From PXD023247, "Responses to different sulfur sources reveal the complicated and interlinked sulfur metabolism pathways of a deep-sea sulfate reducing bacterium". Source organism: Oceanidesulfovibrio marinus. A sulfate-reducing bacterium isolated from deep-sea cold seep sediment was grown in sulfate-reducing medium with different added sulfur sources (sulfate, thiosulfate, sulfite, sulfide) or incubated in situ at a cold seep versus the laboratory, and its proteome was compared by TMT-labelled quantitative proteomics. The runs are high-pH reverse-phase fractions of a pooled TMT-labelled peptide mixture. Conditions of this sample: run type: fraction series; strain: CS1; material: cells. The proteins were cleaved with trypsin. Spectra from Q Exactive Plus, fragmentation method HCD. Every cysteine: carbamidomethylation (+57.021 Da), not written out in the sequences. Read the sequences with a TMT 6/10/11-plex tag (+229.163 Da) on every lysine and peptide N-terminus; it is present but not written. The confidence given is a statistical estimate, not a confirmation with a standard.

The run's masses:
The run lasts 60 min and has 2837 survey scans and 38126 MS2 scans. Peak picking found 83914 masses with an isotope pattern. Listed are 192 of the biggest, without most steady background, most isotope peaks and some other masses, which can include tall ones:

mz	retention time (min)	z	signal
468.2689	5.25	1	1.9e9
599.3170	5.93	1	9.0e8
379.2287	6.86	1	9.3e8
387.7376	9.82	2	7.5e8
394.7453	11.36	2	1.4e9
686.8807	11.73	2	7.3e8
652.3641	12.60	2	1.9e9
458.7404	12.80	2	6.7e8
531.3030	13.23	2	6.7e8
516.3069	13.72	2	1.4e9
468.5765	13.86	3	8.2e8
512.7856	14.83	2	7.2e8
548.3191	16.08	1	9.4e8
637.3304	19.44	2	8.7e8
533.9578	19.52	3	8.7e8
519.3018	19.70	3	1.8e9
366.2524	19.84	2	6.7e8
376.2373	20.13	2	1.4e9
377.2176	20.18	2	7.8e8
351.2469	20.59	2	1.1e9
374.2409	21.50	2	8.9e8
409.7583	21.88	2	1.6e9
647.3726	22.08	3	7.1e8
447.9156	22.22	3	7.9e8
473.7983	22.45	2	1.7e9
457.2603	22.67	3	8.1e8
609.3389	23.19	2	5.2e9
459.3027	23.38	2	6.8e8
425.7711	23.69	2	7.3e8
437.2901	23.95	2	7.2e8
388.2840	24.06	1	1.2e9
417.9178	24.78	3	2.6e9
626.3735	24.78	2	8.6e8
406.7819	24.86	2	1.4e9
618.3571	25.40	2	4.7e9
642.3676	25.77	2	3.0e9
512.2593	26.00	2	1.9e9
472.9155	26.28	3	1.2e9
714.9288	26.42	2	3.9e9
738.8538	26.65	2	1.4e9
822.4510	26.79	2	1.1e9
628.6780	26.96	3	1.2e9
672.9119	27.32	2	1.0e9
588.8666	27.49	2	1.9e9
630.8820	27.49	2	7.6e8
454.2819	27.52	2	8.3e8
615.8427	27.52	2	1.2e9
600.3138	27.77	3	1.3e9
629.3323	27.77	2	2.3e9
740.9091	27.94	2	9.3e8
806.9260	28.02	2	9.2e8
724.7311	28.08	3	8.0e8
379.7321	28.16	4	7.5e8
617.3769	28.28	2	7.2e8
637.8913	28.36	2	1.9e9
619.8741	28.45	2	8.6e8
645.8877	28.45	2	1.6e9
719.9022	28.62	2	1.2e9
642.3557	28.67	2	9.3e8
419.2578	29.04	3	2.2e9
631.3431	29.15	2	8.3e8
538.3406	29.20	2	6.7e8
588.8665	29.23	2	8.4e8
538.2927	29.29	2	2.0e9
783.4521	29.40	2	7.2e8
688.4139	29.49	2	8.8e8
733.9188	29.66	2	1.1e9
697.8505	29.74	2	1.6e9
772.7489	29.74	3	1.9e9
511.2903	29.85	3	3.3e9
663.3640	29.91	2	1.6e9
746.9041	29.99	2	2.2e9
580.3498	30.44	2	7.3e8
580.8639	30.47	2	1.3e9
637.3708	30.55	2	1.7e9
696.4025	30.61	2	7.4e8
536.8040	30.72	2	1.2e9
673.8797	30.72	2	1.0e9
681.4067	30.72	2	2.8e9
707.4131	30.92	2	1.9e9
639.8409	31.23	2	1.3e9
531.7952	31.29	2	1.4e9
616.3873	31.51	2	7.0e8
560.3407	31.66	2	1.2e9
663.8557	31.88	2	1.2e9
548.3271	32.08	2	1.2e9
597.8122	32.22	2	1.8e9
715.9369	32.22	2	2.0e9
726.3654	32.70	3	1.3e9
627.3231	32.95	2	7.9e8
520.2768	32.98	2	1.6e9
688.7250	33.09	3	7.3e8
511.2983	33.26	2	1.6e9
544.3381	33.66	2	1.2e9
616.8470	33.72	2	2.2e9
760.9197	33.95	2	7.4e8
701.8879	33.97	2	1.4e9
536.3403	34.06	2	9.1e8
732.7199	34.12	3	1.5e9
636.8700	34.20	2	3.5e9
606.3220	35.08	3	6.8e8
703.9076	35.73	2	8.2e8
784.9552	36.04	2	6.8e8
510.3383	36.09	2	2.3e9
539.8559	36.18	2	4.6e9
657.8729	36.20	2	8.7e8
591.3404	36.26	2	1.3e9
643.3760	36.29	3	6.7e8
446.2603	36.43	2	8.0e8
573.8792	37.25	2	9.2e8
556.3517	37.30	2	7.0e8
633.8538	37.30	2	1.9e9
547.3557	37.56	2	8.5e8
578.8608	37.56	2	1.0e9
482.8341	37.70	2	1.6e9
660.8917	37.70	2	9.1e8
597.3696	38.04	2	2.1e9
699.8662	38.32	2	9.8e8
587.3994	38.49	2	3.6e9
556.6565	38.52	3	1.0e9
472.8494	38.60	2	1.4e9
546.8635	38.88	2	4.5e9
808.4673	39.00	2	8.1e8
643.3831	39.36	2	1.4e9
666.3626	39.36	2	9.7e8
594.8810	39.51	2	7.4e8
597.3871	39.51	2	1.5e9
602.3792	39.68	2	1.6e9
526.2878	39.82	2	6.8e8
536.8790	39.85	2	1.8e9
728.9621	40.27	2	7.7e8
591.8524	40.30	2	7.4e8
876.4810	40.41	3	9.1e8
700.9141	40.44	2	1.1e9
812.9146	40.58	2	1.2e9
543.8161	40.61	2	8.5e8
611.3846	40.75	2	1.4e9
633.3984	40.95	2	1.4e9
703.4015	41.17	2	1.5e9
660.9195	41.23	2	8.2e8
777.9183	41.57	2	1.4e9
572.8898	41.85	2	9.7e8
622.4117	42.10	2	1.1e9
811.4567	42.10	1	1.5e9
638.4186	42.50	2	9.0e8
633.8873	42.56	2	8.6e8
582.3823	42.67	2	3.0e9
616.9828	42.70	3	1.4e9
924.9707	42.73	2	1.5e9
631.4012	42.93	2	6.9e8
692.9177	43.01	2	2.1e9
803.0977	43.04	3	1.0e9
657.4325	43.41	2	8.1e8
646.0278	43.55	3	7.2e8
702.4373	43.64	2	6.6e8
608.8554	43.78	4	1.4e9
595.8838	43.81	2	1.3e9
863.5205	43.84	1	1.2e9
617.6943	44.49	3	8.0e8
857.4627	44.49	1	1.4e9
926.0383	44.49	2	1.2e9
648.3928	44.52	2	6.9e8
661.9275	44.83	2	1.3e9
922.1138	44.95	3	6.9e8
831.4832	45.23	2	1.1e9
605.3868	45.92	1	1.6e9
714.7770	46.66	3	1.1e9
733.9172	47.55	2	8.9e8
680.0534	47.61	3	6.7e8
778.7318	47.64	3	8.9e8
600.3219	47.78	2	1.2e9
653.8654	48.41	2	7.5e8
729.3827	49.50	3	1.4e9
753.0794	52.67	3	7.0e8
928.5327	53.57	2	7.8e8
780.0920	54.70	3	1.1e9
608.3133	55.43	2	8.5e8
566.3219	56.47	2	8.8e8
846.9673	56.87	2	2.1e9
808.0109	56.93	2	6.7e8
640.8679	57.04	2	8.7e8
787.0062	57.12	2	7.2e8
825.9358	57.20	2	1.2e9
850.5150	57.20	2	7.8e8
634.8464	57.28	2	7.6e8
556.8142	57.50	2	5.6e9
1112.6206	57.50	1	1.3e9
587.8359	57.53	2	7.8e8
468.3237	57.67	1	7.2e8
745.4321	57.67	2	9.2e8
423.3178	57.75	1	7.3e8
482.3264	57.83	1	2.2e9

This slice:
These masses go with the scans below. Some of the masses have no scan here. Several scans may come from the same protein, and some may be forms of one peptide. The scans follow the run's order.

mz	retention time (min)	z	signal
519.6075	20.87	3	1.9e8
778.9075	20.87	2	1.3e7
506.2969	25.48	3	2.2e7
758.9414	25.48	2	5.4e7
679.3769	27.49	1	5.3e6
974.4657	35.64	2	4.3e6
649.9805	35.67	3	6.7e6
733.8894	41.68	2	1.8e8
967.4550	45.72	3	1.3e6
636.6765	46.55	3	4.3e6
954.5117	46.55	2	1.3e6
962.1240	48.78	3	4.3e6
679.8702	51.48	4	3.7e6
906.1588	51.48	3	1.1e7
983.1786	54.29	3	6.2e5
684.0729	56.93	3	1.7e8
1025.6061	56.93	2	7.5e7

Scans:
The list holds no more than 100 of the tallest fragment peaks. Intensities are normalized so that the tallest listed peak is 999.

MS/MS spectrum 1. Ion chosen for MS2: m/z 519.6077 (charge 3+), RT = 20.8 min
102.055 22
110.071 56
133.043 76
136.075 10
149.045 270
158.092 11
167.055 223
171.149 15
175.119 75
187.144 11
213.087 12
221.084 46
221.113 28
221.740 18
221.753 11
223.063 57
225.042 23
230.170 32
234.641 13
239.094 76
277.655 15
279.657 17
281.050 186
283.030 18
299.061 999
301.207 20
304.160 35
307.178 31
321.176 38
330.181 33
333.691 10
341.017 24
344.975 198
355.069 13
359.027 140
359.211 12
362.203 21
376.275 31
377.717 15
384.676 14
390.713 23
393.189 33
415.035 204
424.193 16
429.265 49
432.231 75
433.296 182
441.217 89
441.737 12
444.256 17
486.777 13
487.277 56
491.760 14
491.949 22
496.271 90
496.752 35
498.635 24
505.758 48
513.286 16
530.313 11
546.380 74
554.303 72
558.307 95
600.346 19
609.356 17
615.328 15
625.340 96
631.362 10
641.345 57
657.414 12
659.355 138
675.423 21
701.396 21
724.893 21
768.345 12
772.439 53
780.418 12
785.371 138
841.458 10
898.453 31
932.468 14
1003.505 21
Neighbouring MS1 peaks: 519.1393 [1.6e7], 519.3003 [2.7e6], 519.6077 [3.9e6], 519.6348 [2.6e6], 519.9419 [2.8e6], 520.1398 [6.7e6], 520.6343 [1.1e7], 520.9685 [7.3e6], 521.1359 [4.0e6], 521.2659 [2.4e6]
Peak annotations: 175.119 (y1 +R); 304.160 (y2 +E); 441.217 (y3 +H); 221.113 (y3(2+)); 554.303 (y4 +L); 277.655 (y4(2+)); 625.340 (y5 +A); 785.371 (y6 +C); 393.189 (y6(2+)); 898.453 (y7 +L); 301.207 (b1 +A); 429.265 (b2 +Q); 558.307 (b3 +E); 659.355 (b4 +T); 772.439 (b5 +L); 932.468 (b6 +C); 1003.505 (b7 +A); 158.092 (y1-17); 424.193 (y3-17); 768.345 (y6-17); 384.676 (y6-17(2+)); 641.345 (b4-18); 530.313 (a3); 631.362 (a4); 102.055 (immonium E); 110.071 (immonium H); 133.043 (immonium C(cam)); 230.170 (whole tag)
Interpretation: AQETLCALHER
Assignment confidence: 0.99
Looks chimeric with: EHIGGGTELGK/3 at m/z 519.30, with 376.275 (y1); 433.296 (y2); 496.271 (b2); 546.380 (y3); 609.356 (b3); 675.423 (y4); 780.418 (b6)

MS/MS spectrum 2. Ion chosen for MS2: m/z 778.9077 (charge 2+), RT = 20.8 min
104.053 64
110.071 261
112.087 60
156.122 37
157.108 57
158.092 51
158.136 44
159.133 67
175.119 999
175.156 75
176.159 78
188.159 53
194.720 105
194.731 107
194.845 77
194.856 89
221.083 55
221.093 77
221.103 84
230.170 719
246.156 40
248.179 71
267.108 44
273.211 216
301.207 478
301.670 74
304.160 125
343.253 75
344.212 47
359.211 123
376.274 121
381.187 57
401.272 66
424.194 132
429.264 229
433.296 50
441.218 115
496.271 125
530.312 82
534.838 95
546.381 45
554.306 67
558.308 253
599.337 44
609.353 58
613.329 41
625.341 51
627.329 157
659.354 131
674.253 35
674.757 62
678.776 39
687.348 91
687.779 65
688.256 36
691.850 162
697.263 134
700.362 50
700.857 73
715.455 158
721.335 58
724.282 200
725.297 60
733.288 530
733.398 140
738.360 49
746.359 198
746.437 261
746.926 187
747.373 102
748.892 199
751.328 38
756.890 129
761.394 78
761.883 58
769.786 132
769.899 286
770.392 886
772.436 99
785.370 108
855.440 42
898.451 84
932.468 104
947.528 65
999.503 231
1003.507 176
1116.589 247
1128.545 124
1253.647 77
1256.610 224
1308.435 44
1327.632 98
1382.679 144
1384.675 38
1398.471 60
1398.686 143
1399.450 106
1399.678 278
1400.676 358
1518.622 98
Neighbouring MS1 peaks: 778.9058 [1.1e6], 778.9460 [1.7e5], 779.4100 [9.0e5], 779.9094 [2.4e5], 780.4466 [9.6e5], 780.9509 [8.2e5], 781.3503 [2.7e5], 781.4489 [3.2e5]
Same neutral mass as scan 1, in a different charge state and at about the same time. Recurring here: that scan's b7, y1, y2, y3, y4, y5, y6 and y7.
Peak annotations: 175.119 (y1 +R); 304.160 (y2 +E); 441.218 (y3 +H); 554.306 (y4 +L); 625.341 (y5 +A); 785.370 (y6 +C); 898.451 (y7 +L); 999.503 (y8 +T); 1128.545 (y9 +E); 1256.610 (y10 +Q); 301.207 (b1 +A); 429.264 (b2 +Q); 558.308 (b3 +E); 659.354 (b4 +T); 772.436 (b5 +L); 932.468 (b6 +C); 1003.507 (b7 +A); 1116.589 (b8 +L); 1253.647 (b9 +H); 627.329 (b9(2+)); 1382.679 (b10 +E); 691.850 (b10(2+)); 157.108 (y1-18); 158.092 (y1-17); 424.194 (y3-17); 273.211 (a1); 401.272 (a2); 530.312 (a3); 769.899 (parent-18(2+)); 770.392 (parent-17(2+)); 267.108 (HE internal); 110.071 (immonium H); 112.087 (immonium R-17); 230.170 (whole tag)
Interpretation: AQETLCALHER
Assignment confidence: 0.99

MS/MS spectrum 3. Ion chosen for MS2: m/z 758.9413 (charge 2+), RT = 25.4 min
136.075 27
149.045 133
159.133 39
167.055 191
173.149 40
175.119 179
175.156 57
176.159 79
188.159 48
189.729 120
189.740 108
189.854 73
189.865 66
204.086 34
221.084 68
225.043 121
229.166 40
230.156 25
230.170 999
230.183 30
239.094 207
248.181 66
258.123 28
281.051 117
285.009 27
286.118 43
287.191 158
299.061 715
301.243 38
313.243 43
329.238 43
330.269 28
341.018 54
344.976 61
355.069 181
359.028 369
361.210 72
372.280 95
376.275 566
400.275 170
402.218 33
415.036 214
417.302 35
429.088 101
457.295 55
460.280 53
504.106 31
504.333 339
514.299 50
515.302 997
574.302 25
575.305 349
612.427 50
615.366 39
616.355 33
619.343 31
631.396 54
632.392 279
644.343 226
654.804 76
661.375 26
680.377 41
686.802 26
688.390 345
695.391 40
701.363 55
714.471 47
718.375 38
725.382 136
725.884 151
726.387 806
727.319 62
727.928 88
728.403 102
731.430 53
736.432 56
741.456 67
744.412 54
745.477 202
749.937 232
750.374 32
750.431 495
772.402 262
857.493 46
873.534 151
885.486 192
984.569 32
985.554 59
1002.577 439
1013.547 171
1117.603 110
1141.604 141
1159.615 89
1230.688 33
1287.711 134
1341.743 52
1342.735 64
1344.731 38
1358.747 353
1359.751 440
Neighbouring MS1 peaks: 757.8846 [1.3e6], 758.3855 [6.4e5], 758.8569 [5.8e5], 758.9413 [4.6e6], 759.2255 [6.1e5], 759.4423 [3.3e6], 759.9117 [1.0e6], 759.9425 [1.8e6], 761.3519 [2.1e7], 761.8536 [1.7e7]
Peak annotations: 376.275 (y1 +K); 504.333 (y2 +Q); 632.392 (y3 +Q); 745.477 (y4 +L); 873.534 (y5 +Q); 1002.577 (y6 +E); 1117.603 (y7 +D); 1230.688 (y8 +L); 287.191 (b1 +G); 400.275 (b2 +L); 515.302 (b3 +D); 644.343 (b4 +E); 772.402 (b5 +Q); 885.486 (b6 +L); 1013.547 (b7 +Q); 1141.604 (b8 +Q); 615.366 (y3-17); 984.569 (y6-18); 985.554 (y6-17); 372.280 (a2); 744.412 (a5); 857.493 (a6); 749.937 (parent-18(2+)); 750.431 (parent-17(2+)); 230.170 (whole tag)
Interpretation: GLDEQLQQK
Assignment confidence: 0.99

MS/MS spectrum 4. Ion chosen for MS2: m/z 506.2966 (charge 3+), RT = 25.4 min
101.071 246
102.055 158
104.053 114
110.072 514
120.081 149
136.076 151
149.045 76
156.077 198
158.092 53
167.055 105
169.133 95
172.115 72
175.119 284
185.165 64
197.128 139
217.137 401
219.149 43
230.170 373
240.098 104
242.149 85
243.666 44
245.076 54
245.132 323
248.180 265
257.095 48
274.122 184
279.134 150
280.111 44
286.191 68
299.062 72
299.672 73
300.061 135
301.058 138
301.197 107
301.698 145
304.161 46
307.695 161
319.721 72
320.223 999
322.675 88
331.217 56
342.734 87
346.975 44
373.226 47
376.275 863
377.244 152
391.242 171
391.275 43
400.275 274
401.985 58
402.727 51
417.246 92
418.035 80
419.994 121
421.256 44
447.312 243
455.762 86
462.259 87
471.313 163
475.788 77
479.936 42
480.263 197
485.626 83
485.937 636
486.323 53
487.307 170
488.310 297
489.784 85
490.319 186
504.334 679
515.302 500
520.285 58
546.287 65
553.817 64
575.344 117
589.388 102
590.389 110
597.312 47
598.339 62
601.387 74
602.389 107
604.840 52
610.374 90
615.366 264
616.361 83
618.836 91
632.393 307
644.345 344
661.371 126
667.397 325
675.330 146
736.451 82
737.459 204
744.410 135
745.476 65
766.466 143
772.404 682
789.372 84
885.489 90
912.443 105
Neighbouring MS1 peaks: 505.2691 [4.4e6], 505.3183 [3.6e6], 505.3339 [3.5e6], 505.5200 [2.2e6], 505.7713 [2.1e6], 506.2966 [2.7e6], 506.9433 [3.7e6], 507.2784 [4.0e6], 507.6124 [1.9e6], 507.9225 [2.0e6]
Same neutral mass as scan 3, at another charge and at about the same time. The peaks in common include that scan's b3, b4, b5, b6, y1, y2, y3 and y4.
Peak annotations: 376.275 (y1 +K); 504.334 (y2 +Q); 632.393 (y3 +Q); 745.476 (y4 +L); 400.275 (b2 +GL); 515.302 (b3 +D); 644.345 (b4 +E); 772.404 (b5 +Q); 885.489 (b6 +L); 486.323 (y2-18); 615.366 (y3-17); 487.307 (a3); 744.410 (a5); 101.071 (immonium Q); 102.055 (immonium E); 230.170 (whole tag)
Interpretation: GLDEQLQQK
Assignment confidence: 0.99

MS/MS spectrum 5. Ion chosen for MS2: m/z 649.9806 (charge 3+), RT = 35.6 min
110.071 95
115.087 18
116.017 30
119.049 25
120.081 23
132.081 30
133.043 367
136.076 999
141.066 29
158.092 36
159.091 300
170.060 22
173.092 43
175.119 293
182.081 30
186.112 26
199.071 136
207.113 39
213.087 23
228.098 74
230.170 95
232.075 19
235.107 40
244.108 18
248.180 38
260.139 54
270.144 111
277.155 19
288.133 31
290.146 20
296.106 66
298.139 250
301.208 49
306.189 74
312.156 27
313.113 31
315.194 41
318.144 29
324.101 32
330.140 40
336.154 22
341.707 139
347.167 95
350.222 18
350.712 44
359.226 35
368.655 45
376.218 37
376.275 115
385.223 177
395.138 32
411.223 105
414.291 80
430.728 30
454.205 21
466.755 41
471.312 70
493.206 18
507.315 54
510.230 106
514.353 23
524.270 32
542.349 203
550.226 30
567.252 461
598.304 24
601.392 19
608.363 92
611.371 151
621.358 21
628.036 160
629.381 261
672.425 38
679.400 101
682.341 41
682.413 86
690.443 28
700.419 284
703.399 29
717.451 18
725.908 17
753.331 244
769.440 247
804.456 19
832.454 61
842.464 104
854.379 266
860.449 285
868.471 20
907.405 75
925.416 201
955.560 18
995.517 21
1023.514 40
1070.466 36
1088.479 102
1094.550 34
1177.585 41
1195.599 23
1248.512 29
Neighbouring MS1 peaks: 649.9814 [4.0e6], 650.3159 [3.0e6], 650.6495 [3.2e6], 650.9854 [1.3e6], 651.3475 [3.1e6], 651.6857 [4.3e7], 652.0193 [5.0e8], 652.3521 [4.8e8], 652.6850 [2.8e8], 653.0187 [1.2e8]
Peak annotations: 175.119 (y1 +R); 290.146 (y2 +D); 347.167 (y3 +G); 510.230 (y4 +Y); 567.252 (y5 +G); 753.331 (y6 +W); 854.379 (y7 +T); 925.416 (y8 +A); 1088.479 (y9 +Y); 1248.512 (y10 +C); 301.208 (b1 +A); 414.291 (b2 +I); 471.312 (b3 +G); 542.349 (b4 +A); 629.381 (b5 +S); 700.419 (b6 +A); 860.449 (b7 +C); 1023.514 (b8 +Y); 1094.550 (b9 +A); 1195.599 (b10 +T); 158.092 (y1-17); 330.140 (y3-17); 493.206 (y4-17); 550.226 (y5-17); 368.655 (y6-17(2+)); 907.405 (y8-18); 454.205 (y8-18(2+)); 1070.466 (y9-18); 611.371 (b5-18); 682.413 (b6-18); 1177.585 (b10-18); 514.353 (a4); 672.425 (a6); 832.454 (a7); 995.517 (a8); 173.092 (AT internal); 207.113 (YA-28 internal); 232.075 (AC internal); 235.107 (YA internal); 244.108 (WG internal); 260.139 (TW-28 internal); 288.133 (TW internal); 296.106 (CY-28 internal); 318.144 (YAT-18 internal); 324.101 (CY internal); 336.154 (YAT internal); 395.138 (ACY internal); 133.043 (immonium C(cam)); 136.076 (immonium Y); 159.091 (immonium W); 230.170 (whole tag)
Interpretation: AIGASACYATWGYGDR
Assignment confidence: 0.99

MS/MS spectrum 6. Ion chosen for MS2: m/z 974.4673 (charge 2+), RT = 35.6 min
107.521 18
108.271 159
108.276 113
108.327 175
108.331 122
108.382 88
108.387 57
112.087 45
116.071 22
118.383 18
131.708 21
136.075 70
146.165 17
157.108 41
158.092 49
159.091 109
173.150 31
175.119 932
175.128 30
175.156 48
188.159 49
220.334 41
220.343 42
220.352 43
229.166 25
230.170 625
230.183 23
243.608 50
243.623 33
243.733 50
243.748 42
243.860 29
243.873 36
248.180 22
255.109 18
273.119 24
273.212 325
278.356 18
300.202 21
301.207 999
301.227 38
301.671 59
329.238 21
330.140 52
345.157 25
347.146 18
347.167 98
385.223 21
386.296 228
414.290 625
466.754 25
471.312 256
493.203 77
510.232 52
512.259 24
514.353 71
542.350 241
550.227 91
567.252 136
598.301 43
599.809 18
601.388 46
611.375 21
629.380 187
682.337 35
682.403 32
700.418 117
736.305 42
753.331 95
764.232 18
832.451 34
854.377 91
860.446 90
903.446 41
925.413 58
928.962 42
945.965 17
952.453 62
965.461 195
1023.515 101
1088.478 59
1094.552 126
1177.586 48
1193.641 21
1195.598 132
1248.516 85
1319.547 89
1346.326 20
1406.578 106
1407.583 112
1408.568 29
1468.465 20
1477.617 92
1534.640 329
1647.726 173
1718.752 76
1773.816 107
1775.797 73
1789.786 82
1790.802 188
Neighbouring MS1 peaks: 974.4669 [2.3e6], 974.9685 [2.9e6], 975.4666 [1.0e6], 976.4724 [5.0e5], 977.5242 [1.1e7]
Same neutral mass as scan 5, in a different charge state and at about the same time. Recurring here: that scan's y3, y4, y5, y6, y7, y8, y9 and y10.
Peak annotations: 175.119 (y1 +R); 347.167 (y3 +GD); 510.232 (y4 +Y); 567.252 (y5 +G); 753.331 (y6 +W); 854.377 (y7 +T); 925.413 (y8 +A); 1088.478 (y9 +Y); 1248.516 (y10 +C); 1319.547 (y11 +A); 1406.578 (y12 +S); 1477.617 (y13 +A); 1534.640 (y14 +G); 1647.726 (y15 +I); 301.207 (b1 +A); 414.290 (b2 +I); 471.312 (b3 +G); 542.350 (b4 +A); 629.380 (b5 +S); 700.418 (b6 +A); 860.446 (b7 +C); 1023.515 (b8 +Y); 1094.552 (b9 +A); 1195.598 (b10 +T); 1773.816 (b15); 157.108 (y1-18); 158.092 (y1-17); 273.119 (y2-17); 330.140 (y3-17); 493.203 (y4-17); 550.227 (y5-17); 736.305 (y6-17); 611.375 (b5-18); 682.403 (b6-18); 1177.586 (b10-18); 273.212 (a1); 386.296 (a2); 514.353 (a4); 601.388 (a5); 832.451 (a7); 965.461 (parent-18(2+)); 345.157 (TWG internal); 112.087 (immonium R-17); 136.075 (immonium Y); 159.091 (immonium W); 230.170 (whole tag); 1407.583 (y12 13C)
Interpretation: AIGASACYATWGYGDR
Assignment confidence: 0.99

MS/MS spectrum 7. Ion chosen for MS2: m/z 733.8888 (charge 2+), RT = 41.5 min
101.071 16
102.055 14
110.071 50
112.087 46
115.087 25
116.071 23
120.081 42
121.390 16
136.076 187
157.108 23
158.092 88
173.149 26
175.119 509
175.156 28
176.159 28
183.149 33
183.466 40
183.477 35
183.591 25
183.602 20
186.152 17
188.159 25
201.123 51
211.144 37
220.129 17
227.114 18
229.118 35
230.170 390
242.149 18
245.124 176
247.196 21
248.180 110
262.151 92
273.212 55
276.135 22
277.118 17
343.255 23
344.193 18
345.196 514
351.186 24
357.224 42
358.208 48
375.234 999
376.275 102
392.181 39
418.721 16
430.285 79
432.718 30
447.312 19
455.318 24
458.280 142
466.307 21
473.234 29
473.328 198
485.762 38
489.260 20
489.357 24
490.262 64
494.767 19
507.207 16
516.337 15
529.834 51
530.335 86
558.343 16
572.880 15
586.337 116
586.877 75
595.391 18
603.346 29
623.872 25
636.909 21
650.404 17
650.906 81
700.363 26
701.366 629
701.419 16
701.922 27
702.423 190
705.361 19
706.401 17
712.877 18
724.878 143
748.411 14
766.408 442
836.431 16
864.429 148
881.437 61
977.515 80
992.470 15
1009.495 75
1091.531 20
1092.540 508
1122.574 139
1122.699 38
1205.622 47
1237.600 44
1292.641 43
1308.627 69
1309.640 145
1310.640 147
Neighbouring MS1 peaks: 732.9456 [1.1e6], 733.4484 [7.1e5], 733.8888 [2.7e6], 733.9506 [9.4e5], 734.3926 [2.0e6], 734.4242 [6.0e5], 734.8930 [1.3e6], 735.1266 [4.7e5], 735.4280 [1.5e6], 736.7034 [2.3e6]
Peak annotations: 175.119 (y1 +R); 262.151 (y2 +S); 375.234 (y3 +I); 490.262 (y4 +D); 603.346 (y5 +L); 766.408 (y6 +Y); 881.437 (y7 +D); 1009.495 (y8 +Q); 1122.574 (y9 +I); 345.196 (b1 +D); 458.280 (b2 +I); 586.337 (b3 +Q); 701.366 (b4 +D); 864.429 (b5 +Y); 977.515 (b6 +L); 1092.540 (b7 +D); 1205.622 (b8 +I); 157.108 (y1-18); 158.092 (y1-17); 245.124 (y2-17); 357.224 (y3-18); 358.208 (y3-17); 473.234 (y4-17); 992.470 (y8-17); 430.285 (a2); 558.343 (a3); 836.431 (a5); 724.878 (parent-18(2+)); 201.123 (IS internal); 229.118 (LD internal); 242.149 (IQ internal); 392.181 (DYL internal); 507.207 (DYLD internal); 101.071 (immonium Q); 112.087 (immonium R-17); 136.076 (immonium Y); 230.170 (whole tag)
Interpretation: DIQDYLDISR
Assignment confidence: 0.99

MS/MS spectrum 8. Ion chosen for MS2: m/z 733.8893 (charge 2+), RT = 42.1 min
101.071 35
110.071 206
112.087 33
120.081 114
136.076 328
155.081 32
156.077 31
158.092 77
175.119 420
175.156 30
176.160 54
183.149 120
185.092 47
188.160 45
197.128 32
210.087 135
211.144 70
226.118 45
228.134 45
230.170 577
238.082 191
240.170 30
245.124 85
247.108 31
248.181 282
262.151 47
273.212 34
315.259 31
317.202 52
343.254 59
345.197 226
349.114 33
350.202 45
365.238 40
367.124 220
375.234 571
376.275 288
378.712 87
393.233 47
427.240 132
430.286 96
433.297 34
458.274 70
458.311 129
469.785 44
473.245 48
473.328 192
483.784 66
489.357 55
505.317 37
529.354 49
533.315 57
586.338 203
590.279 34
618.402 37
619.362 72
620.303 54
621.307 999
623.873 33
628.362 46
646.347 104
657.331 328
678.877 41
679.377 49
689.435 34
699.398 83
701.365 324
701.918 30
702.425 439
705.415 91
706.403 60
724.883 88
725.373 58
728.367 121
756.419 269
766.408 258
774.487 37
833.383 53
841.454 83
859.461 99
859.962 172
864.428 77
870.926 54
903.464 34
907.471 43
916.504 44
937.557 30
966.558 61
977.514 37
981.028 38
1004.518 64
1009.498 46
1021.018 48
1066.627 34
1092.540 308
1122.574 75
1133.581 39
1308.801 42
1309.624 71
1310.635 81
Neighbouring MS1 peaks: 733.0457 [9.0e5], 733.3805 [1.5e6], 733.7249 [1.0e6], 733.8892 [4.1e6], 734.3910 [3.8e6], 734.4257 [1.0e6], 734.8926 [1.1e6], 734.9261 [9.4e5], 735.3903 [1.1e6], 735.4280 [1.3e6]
The same precursor as scan 7. Shared peaks include that scan's b6, b7, y1, y2, y3, y6, y8 and y9.
Peak annotations: 175.119 (y1 +R); 262.151 (y2 +S); 375.234 (y3 +I); 766.408 (y6 +YLD); 1009.498 (y8 +QD); 1122.574 (y9 +I); 345.197 (b1 +D); 586.338 (b3 +IQ); 701.365 (b4 +D); 864.428 (b5 +Y); 977.514 (b6 +L); 1092.540 (b7 +D); 158.092 (y1-17); 245.124 (y2-17); 317.202 (a1); 430.286 (a2); 724.883 (parent-18(2+)); 725.373 (parent-17(2+)); 101.071 (immonium Q); 112.087 (immonium R-17); 136.076 (immonium Y); 230.170 (whole tag)
Interpretation: DIQDYLDISR
Assignment confidence: 0.99

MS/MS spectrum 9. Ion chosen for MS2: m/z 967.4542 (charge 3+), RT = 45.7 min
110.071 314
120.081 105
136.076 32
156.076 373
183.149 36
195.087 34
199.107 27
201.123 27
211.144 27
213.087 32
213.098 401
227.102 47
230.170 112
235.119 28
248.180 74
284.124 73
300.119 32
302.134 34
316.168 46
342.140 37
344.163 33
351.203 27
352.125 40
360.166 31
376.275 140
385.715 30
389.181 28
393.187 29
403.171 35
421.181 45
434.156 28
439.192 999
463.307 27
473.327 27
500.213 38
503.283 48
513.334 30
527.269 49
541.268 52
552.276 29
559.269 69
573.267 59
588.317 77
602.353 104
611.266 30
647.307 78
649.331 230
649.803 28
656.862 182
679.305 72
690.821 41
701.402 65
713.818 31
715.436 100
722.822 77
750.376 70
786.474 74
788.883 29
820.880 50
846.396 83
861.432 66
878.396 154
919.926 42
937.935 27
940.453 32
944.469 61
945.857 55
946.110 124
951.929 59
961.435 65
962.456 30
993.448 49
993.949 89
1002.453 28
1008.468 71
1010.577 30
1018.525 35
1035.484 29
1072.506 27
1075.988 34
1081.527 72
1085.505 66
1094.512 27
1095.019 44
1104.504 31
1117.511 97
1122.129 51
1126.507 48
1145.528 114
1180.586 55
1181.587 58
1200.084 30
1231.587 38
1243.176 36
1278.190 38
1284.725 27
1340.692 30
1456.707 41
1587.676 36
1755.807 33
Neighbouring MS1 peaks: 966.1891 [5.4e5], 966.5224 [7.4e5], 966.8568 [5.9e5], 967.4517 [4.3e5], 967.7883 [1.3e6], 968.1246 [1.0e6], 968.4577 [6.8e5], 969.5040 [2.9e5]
Peak annotations: 156.076 (y1 +H); 213.098 (y2 +G); 342.140 (y3 +E); 439.192 (y4 +P); 552.276 (y5 +L); 649.331 (y6 +P); 750.376 (y7 +T); 1456.707 (y13); 588.317 (b4); 701.402 (b5 +I); 861.432 (b6 +C); 1008.468 (b7 +M(ox)); 1145.528 (b8 +H); 573.267 (b8(2+)); 679.305 (b10(2+) +PD); 722.822 (b11(2+) +S); 820.880 (b13(2+) +PV); 878.396 (b14(2+) +D); 951.929 (b15(2+) +F); 1002.453 (b16(2+) +T); 1075.988 (b17(2+) +F); 1126.507 (b18(2+) +T); 1231.587 (b20(2+) +PL); 195.087 (y2-18); 421.181 (y4-18); 937.935 (y17-18(2+)); 944.469 (b7-64); 1081.527 (b8-64); 713.818 (b11-18(2+)); 993.448 (b16-18(2+)); 1117.511 (b18-18(2+)); 183.149 (PL-28 internal); 199.107 (TP internal); 211.144 (PL internal); 213.087 (PD internal); 227.102 (PE internal); 235.119 (HP internal); 284.124 (PEG internal); 300.119 (PDS internal); 611.266 (PDSPVD internal); 110.071 (immonium H); 120.081 (immonium F); 230.170 (whole tag); 993.949 (b16-18(2+) 13C)
Interpretation: TGAEICM(ox)HPDSPVDFTFTPLPEGH
Assignment confidence: 0.99

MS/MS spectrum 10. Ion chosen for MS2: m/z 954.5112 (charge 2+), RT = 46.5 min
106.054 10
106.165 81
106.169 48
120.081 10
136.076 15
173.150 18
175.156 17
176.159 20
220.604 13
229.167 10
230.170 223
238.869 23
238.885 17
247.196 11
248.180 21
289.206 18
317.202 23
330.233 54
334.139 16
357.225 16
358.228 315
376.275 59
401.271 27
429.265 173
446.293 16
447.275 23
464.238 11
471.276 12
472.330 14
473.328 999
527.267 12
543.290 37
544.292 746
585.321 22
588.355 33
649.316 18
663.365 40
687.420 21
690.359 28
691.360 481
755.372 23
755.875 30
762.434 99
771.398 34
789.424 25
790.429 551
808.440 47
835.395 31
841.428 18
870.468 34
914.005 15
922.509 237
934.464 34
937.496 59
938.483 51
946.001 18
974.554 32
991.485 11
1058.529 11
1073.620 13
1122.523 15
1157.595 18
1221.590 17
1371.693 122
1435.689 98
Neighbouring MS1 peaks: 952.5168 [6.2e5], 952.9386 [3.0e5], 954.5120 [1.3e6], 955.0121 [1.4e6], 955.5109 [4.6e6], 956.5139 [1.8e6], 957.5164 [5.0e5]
Peak annotations: 376.275 (y1 +K); 473.328 (y2 +P); 588.355 (y3 +D); 687.420 (y4 +V); 974.554 (y7 +GMV); 1073.620 (y8 +V); 317.202 (b1 +S); 464.238 (b2 +M(ox)); 649.316 (b4 +AN); 835.395 (b5 +W); 934.464 (b6 +V); 991.485 (b7 +G); 1122.523 (b8 +M); 1221.590 (b9 +V); 1435.689 (b11 +VD); 471.276 (b3-64); 585.321 (b4-64); 771.398 (b5-64); 870.468 (b6-64); 1058.529 (b8-64); 1157.595 (b9-64); 1371.693 (b11-64); 289.206 (a1); 922.509 (parent-64(2+)); 946.001 (parent-17(2+)); 230.170 (whole tag)
Interpretation: SM(ox)ANWVGMVVDPK
Assignment confidence: 0.99

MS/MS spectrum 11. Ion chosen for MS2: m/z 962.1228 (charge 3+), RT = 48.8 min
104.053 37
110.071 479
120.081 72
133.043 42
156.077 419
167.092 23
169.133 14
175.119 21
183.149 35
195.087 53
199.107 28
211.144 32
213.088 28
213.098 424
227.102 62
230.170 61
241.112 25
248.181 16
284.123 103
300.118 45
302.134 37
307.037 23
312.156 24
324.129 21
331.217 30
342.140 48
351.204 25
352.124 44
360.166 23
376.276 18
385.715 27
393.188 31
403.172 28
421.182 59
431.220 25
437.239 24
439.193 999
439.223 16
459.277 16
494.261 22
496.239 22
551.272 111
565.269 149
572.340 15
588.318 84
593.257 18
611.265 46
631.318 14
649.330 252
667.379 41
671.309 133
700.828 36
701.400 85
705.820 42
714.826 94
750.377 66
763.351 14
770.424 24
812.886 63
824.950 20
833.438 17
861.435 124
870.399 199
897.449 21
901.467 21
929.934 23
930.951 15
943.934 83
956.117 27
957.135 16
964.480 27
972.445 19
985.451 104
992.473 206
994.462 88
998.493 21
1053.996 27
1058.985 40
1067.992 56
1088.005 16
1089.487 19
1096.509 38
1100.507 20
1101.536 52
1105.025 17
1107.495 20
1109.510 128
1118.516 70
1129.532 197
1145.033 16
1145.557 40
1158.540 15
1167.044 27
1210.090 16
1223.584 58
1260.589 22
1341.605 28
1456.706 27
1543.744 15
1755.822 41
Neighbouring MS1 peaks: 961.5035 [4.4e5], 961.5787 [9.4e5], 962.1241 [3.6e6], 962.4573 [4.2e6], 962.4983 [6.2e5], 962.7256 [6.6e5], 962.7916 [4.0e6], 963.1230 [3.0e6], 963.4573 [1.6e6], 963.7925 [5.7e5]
Against scan 9, this peptide measures about 15.99 Da lighter. The peaks in common include scan 9's b6, y1, y2, y3, y4, y6, y7 and y13. Shifted by that mass, divided by the ion's charge: scan 9's b7 to 992.473, b8 to 1129.532, b8(2+) to 565.269, b10(2+) to 671.309, b11(2+) to 714.826.
Peak annotations: 156.077 (y1 +H); 213.098 (y2 +G); 342.140 (y3 +E); 439.193 (y4 +P); 649.330 (y6 +PL); 750.377 (y7 +T); 897.449 (y8 +F); 998.493 (y9 +T); 1145.557 (y10 +F); 1260.589 (y11 +D); 1456.706 (y13 +PV); 1543.744 (y14 +S); 1755.822 (y16 +PD); 331.217 (b1 +T); 459.277 (b3 +GA); 588.318 (b4 +E); 701.400 (b5 +I); 861.435 (b6 +C); 992.473 (b7 +M); 1129.532 (b8 +H); 565.269 (b8(2+)); 1341.605 (b10 +PD); 671.309 (b10(2+)); 714.826 (b11(2+) +S); 763.351 (b12(2+) +P); 812.886 (b13(2+) +V); 870.399 (b14(2+) +D); 943.934 (b15(2+) +F); 994.462 (b16(2+) +T); 1067.992 (b17(2+) +F); 1118.516 (b18(2+) +T); 1167.044 (b19(2+) +P); 1223.584 (b20(2+) +L); 195.087 (y2-18); 324.129 (y3-18); 421.182 (y4-18); 631.318 (y6-18); 705.820 (b11-18(2+)); 985.451 (b16-18(2+)); 1058.985 (b17-18(2+)); 1109.510 (b18-18(2+)); 833.438 (a6); 964.480 (a7); 1101.536 (a8); 956.117 (parent-18(3+)); 183.149 (PL-28 internal); 199.107 (TP internal); 211.144 (PL internal); 213.088 (PD internal); 227.102 (PE internal); 284.123 (PEG internal); 300.118 (PDS internal); 312.156 (PVD internal); 437.239 (PLPE internal); 494.261 (PLPEG internal); 496.239 (PDSPV internal); 611.265 (PDSPVD internal); 104.053 (immonium M); 110.071 (immonium H); 120.081 (immonium F); 133.043 (immonium C(cam)); 230.170 (whole tag)
Interpretation: TGAEICMHPDSPVDFTFTPLPEGH
Assignment confidence: 0.99

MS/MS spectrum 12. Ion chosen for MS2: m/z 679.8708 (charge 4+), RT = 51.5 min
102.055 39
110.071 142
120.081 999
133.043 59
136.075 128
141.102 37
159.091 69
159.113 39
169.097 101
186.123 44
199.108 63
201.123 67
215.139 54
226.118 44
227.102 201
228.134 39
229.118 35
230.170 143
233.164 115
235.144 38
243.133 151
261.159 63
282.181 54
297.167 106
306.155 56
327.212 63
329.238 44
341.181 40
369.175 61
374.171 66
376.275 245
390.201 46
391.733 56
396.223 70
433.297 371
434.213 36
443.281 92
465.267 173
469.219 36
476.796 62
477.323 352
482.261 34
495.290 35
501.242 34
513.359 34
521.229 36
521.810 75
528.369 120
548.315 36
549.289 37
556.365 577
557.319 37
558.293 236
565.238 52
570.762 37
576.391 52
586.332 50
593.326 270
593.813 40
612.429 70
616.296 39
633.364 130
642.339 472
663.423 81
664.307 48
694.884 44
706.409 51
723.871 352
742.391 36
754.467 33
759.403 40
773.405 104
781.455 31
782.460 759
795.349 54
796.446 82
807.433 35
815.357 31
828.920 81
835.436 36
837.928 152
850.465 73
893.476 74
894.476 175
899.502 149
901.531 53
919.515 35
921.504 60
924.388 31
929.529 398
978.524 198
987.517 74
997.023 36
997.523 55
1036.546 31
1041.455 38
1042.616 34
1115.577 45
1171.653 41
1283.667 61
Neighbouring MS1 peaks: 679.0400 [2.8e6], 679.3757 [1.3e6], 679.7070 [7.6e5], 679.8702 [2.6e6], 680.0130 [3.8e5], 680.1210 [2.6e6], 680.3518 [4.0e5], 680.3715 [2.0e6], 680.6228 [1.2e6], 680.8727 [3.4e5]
Peak annotations: 376.275 (y1 +K); 433.297 (y2 +G); 593.326 (y3 +C); 297.167 (y3(2+)); 706.409 (y4 +L); 850.465 (y6 +GS); 921.504 (y7 +A); 978.524 (y8 +G); 1115.577 (y9 +H); 558.293 (y9(2+)); 593.813 (y10(2+) +A); 1283.667 (y11 +P); 642.339 (y11(2+)); 723.871 (y12(2+) +Y); 773.405 (y13(2+) +V); 837.928 (y14(2+) +E); 894.476 (y15(2+) +L); 329.238 (b1 +V); 443.281 (b3 +GG); 556.365 (b4 +L); 782.460 (b6 +PE); 929.529 (b7 +F); 1042.616 (b8 +L); 1171.653 (b9 +E); 549.289 (y9-18(2+)); 828.920 (y14-18(2+)); 997.023 (b18-18(2+)); 528.369 (a4); 754.467 (a6); 901.531 (a7); 141.102 (PA-28 internal); 169.097 (PA internal); 199.108 (PE-28 internal); 201.123 (SL internal); 215.139 (LE-28 internal); 227.102 (PE internal); 228.134 (GGL internal); 229.118 (EV internal); 233.164 (FL-28 internal); 243.133 (LE internal); 261.159 (FL internal); 306.155 (PAH internal); 374.171 (PEF internal); 390.201 (EFL internal); 434.213 (PAHGA internal); 469.219 (YPAH internal); 616.296 (PEFLE internal); 102.055 (immonium E); 110.071 (immonium H); 120.081 (immonium F); 133.043 (immonium C(cam)); 136.075 (immonium Y); 230.170 (whole tag); 997.523 (b18-18(2+) 13C)
Interpretation: VGGLPEFLEVYPAHGAGSLCGK
Assignment confidence: 0.99

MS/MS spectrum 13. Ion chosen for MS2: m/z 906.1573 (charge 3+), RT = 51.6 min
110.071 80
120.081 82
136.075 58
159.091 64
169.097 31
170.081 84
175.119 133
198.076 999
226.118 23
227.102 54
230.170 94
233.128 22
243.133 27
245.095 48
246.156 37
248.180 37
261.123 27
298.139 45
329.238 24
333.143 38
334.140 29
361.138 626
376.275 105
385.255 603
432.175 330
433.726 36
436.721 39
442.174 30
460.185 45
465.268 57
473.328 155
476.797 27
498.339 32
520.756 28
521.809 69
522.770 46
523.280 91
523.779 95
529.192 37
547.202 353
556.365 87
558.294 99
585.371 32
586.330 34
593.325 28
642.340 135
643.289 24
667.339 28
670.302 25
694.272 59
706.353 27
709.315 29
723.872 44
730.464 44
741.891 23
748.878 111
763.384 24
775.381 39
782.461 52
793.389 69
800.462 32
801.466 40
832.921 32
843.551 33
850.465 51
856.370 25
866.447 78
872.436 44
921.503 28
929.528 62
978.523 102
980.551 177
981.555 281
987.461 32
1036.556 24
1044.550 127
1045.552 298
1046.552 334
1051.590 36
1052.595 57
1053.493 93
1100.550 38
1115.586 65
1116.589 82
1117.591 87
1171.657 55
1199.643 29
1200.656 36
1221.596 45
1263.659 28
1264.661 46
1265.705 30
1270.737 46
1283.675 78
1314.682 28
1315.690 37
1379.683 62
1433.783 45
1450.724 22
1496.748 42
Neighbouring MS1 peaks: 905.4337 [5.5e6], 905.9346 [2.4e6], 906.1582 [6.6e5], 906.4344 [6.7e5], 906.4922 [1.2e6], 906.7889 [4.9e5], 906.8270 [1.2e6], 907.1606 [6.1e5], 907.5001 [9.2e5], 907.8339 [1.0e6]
Same neutral mass as scan 12, in a different charge state and at about the same time. Recurring here: scan 12's y6, y7, y8, y9, y9(2+), y11, y11(2+) and y12(2+).
Peak annotations: 376.275 (y1 +K); 593.325 (y3 +CG); 850.465 (y6 +GSL); 921.503 (y7 +A); 978.523 (y8 +G); 1115.586 (y9 +H); 558.294 (y9(2+)); 1283.675 (y11 +PA); 642.340 (y11(2+)); 723.872 (y12(2+) +Y); 329.238 (b1 +V); 556.365 (b4 +GGL); 782.461 (b6 +PE); 929.528 (b7 +F); 1171.657 (b9 +LE); 1433.783 (b11 +VY); 110.071 (immonium H); 120.081 (immonium F); 136.075 (immonium Y); 230.170 (whole tag); 1116.589 (y9 13C); 1117.591 (y9 13C2)
Interpretation: VGGLPEFLEVYPAHGAGSLCGK
Assignment confidence: 0.99

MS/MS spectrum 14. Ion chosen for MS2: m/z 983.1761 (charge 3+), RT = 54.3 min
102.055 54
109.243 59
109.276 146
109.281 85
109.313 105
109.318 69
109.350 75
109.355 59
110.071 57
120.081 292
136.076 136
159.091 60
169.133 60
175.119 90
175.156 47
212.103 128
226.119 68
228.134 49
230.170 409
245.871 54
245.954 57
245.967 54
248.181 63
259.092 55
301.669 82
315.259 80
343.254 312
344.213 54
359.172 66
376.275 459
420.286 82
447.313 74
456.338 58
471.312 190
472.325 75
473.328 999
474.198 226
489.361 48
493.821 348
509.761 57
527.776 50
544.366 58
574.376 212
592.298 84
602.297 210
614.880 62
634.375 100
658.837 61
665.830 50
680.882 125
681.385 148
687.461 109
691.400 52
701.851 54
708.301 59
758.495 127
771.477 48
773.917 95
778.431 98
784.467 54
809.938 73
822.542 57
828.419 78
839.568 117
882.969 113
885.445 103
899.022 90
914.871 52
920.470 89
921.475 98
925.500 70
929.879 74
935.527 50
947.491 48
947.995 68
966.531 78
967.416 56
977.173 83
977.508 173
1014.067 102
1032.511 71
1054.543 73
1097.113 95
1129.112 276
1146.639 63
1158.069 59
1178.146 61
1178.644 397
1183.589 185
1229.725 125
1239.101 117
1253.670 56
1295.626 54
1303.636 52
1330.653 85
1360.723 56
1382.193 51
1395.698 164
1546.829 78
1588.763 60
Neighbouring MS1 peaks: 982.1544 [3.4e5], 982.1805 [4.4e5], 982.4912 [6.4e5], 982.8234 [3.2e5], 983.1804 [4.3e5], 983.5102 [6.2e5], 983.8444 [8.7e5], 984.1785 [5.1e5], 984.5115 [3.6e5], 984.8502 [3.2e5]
Peak annotations: 376.275 (y1 +K); 473.328 (y2 +P); 839.568 (y5 +PLR); 420.286 (y5(2+)); 493.821 (y6(2+) +F); 1229.725 (y9 +GGE); 680.882 (y10(2+) +M); 1546.829 (y12 +GE); 773.917 (y12(2+)); 882.969 (y14(2+) +FA); 947.491 (y15(2+) +E); 1239.101 (y20(2+)); 343.254 (b1 +L); 471.312 (b2 +Q); 634.375 (b3 +Y); 691.400 (b4 +G); 778.431 (b5 +S); 925.500 (b6 +F); 1054.543 (b7 +E); 1183.589 (b8 +E); 1330.653 (b9 +F); 822.542 (y5-17); 315.259 (a1); 977.173 (parent-18(3+)); 977.508 (parent-17(3+)); 259.092 (EE internal); 102.055 (immonium E); 120.081 (immonium F); 136.076 (immonium Y); 230.170 (whole tag); 681.385 (y10(2+) 13C); 947.995 (y15(2+) 13C)
Interpretation: LQYGSFEEFAGEMGGEFPLRPK
Assignment confidence: 0.99

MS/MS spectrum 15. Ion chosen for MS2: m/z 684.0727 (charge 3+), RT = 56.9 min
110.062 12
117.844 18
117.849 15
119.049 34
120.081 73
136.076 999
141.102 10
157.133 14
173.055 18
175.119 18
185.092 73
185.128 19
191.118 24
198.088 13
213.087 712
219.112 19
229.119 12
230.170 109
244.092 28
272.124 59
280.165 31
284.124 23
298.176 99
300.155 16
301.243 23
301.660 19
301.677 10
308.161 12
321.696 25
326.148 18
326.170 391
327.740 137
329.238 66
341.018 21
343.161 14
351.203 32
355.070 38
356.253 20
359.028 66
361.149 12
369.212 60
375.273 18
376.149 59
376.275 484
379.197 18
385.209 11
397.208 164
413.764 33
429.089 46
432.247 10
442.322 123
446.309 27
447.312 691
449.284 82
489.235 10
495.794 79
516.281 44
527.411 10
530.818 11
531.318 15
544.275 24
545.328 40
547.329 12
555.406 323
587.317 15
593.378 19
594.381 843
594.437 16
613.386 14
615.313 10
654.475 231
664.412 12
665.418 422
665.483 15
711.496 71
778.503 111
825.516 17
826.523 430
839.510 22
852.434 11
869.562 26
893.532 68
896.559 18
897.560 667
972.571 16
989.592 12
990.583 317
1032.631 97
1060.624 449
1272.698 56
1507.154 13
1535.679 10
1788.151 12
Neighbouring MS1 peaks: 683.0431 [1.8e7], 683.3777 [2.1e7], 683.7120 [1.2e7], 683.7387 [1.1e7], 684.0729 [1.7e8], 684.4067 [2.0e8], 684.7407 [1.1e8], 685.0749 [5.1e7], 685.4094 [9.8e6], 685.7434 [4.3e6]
Peak annotations: 376.275 (y1 +K); 447.312 (y2 +A); 594.381 (y3 +F); 665.418 (y4 +A); 778.503 (y5 +L); 893.532 (y6 +D); 990.583 (y7 +P); 495.794 (y7(2+)); 329.238 (b1 +V); 442.322 (b2 +L); 555.406 (b3 +L); 654.475 (b4 +V); 711.496 (b5 +G); 826.523 (b6 +D); 897.560 (b7 +A); 1060.624 (b8 +Y); 1272.698 (b10 +PD); 972.571 (y7-18); 301.243 (a1); 527.411 (a3); 869.562 (a7); 1032.631 (a8); 157.133 (LA-28 internal); 173.055 (GD internal); 185.092 (PD-28 internal); 185.128 (LA internal); 191.118 (AF-28 internal); 213.087 (PD internal); 219.112 (AF internal); 229.119 (DL internal); 244.092 (GDA internal); 272.124 (VGD internal); 300.155 (DLA internal); 326.170 (PDL internal); 343.161 (VGDA internal); 376.149 (YPD internal); 385.209 (LVGD internal); 397.208 (PDLA internal); 489.235 (YPDL internal); 544.275 (PDLAF internal); 615.313 (PDLAFA internal); 120.081 (immonium F); 136.076 (immonium Y); 230.170 (whole tag)
Interpretation: VLLVGDAYPDLAFAK
Assignment confidence: 0.99

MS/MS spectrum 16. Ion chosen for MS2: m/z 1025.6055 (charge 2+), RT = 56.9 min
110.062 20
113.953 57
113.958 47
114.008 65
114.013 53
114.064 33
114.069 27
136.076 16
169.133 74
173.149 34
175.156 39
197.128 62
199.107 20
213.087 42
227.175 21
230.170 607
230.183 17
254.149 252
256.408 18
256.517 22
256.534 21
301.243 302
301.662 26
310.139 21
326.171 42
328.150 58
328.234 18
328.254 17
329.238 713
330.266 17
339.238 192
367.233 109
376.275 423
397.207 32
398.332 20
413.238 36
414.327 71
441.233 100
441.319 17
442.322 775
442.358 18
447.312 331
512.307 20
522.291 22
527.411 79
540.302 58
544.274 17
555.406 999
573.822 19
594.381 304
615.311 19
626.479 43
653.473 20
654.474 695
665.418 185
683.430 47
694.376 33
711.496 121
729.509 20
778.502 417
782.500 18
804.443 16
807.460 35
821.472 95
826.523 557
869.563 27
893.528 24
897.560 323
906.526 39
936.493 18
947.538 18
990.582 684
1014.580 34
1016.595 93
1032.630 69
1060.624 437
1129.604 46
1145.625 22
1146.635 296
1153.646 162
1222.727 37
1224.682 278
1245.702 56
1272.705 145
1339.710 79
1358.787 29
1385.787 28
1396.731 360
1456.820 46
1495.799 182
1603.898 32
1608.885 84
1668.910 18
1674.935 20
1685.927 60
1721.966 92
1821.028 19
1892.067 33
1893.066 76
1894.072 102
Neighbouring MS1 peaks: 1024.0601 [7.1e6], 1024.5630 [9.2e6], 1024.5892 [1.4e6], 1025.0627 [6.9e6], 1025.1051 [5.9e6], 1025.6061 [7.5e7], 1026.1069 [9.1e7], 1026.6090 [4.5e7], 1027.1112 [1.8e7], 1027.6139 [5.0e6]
The same neutral mass as scan 15, at another charge and at about the same time. Recurring here: scan 15's b10, y1, y2, y3, y4, y5, y6 and y7.
Peak annotations: 376.275 (y1 +K); 447.312 (y2 +A); 594.381 (y3 +F); 665.418 (y4 +A); 778.502 (y5 +L); 893.528 (y6 +D); 990.582 (y7 +P); 1153.646 (y8 +Y); 1224.682 (y9 +A); 1339.710 (y10 +D); 1396.731 (y11 +G); 1495.799 (y12 +V); 1608.885 (y13 +L); 1721.966 (y14 +L); 329.238 (b1 +V); 442.322 (b2 +L); 555.406 (b3 +L); 654.474 (b4 +V); 711.496 (b5 +G); 826.523 (b6 +D); 897.560 (b7 +A); 1060.624 (b8 +Y); 1272.705 (b10 +PD); 1385.787 (b11 +L); 1456.820 (b12 +A); 1603.898 (b13 +F); 1674.935 (b14 +A); 301.243 (a1); 414.327 (a2); 527.411 (a3); 626.479 (a4); 869.563 (a7); 1032.630 (a8); 1016.595 (parent-18(2+)); 213.087 (PD internal); 227.175 (LL internal); 326.171 (PDL internal); 397.207 (PDLA internal); 544.274 (PDLAF internal); 615.311 (PDLAFA internal); 136.076 (immonium Y); 230.170 (whole tag)
Interpretation: VLLVGDAYPDLAFAK
Assignment confidence: 0.99

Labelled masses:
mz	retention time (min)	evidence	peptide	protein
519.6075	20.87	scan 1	AQETLCALHER	phosphoglycolate phosphatase (A0ABX6NGZ7)
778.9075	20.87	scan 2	AQETLCALHER	phosphoglycolate phosphatase (A0ABX6NGZ7)
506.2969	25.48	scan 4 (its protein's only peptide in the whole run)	GLDEQLQQK	DctP family TRAP transporter solute-binding subunit (A0ABX6NCU5) (rests on one peptide)
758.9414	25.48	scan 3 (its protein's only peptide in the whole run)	GLDEQLQQK	DctP family TRAP transporter solute-binding subunit (A0ABX6NCU5) (rests on one peptide)
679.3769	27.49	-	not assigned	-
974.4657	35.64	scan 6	AIGASACYATWGYGDR	phosphoglycolate phosphatase (A0ABX6NGZ7)
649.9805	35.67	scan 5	AIGASACYATWGYGDR	phosphoglycolate phosphatase (A0ABX6NGZ7)
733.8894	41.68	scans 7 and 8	DIQDYLDISR	MBL fold metallo-hydrolase (A0ABX6NJG1)
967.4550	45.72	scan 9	TGAEICM(ox)HPDSPVDFTFTPLPEGH	MBL fold metallo-hydrolase (A0ABX6NJG1)
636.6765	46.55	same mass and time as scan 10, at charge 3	SM(ox)ANWVGMVVDPK	MBL fold metallo-hydrolase (A0ABX6NJG1)
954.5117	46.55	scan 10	SM(ox)ANWVGMVVDPK	MBL fold metallo-hydrolase (A0ABX6NJG1)
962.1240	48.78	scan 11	TGAEICMHPDSPVDFTFTPLPEGH	MBL fold metallo-hydrolase (A0ABX6NJG1)
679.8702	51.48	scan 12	VGGLPEFLEVYPAHGAGSLCGK	MBL fold metallo-hydrolase (A0ABX6NJG1)
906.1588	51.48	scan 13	VGGLPEFLEVYPAHGAGSLCGK	MBL fold metallo-hydrolase (A0ABX6NJG1)
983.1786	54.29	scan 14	LQYGSFEEFAGEMGGEFPLRPK	MBL fold metallo-hydrolase (A0ABX6NJG1)
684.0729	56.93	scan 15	VLLVGDAYPDLAFAK	phosphoglycolate phosphatase (A0ABX6NGZ7)
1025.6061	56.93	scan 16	VLLVGDAYPDLAFAK	phosphoglycolate phosphatase (A0ABX6NGZ7)

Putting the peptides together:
- Scans 1, 2, 5, 6, 15 and 16: 3 peptides of phosphoglycolate phosphatase (E8L03_13645, A0ABX6NGZ7). These scans cover residues 92-102 and 165-195 of its 218 residues.
- Scans 7, 8, 9, 10, 11, 12, 13 and 14: 5 peptides of MBL fold metallo-hydrolase (E8L03_18580, A0ABX6NJG1). These scans cover residues 34-43, 72-95, 170-191, 211-232 and 297-309 of its 462 residues.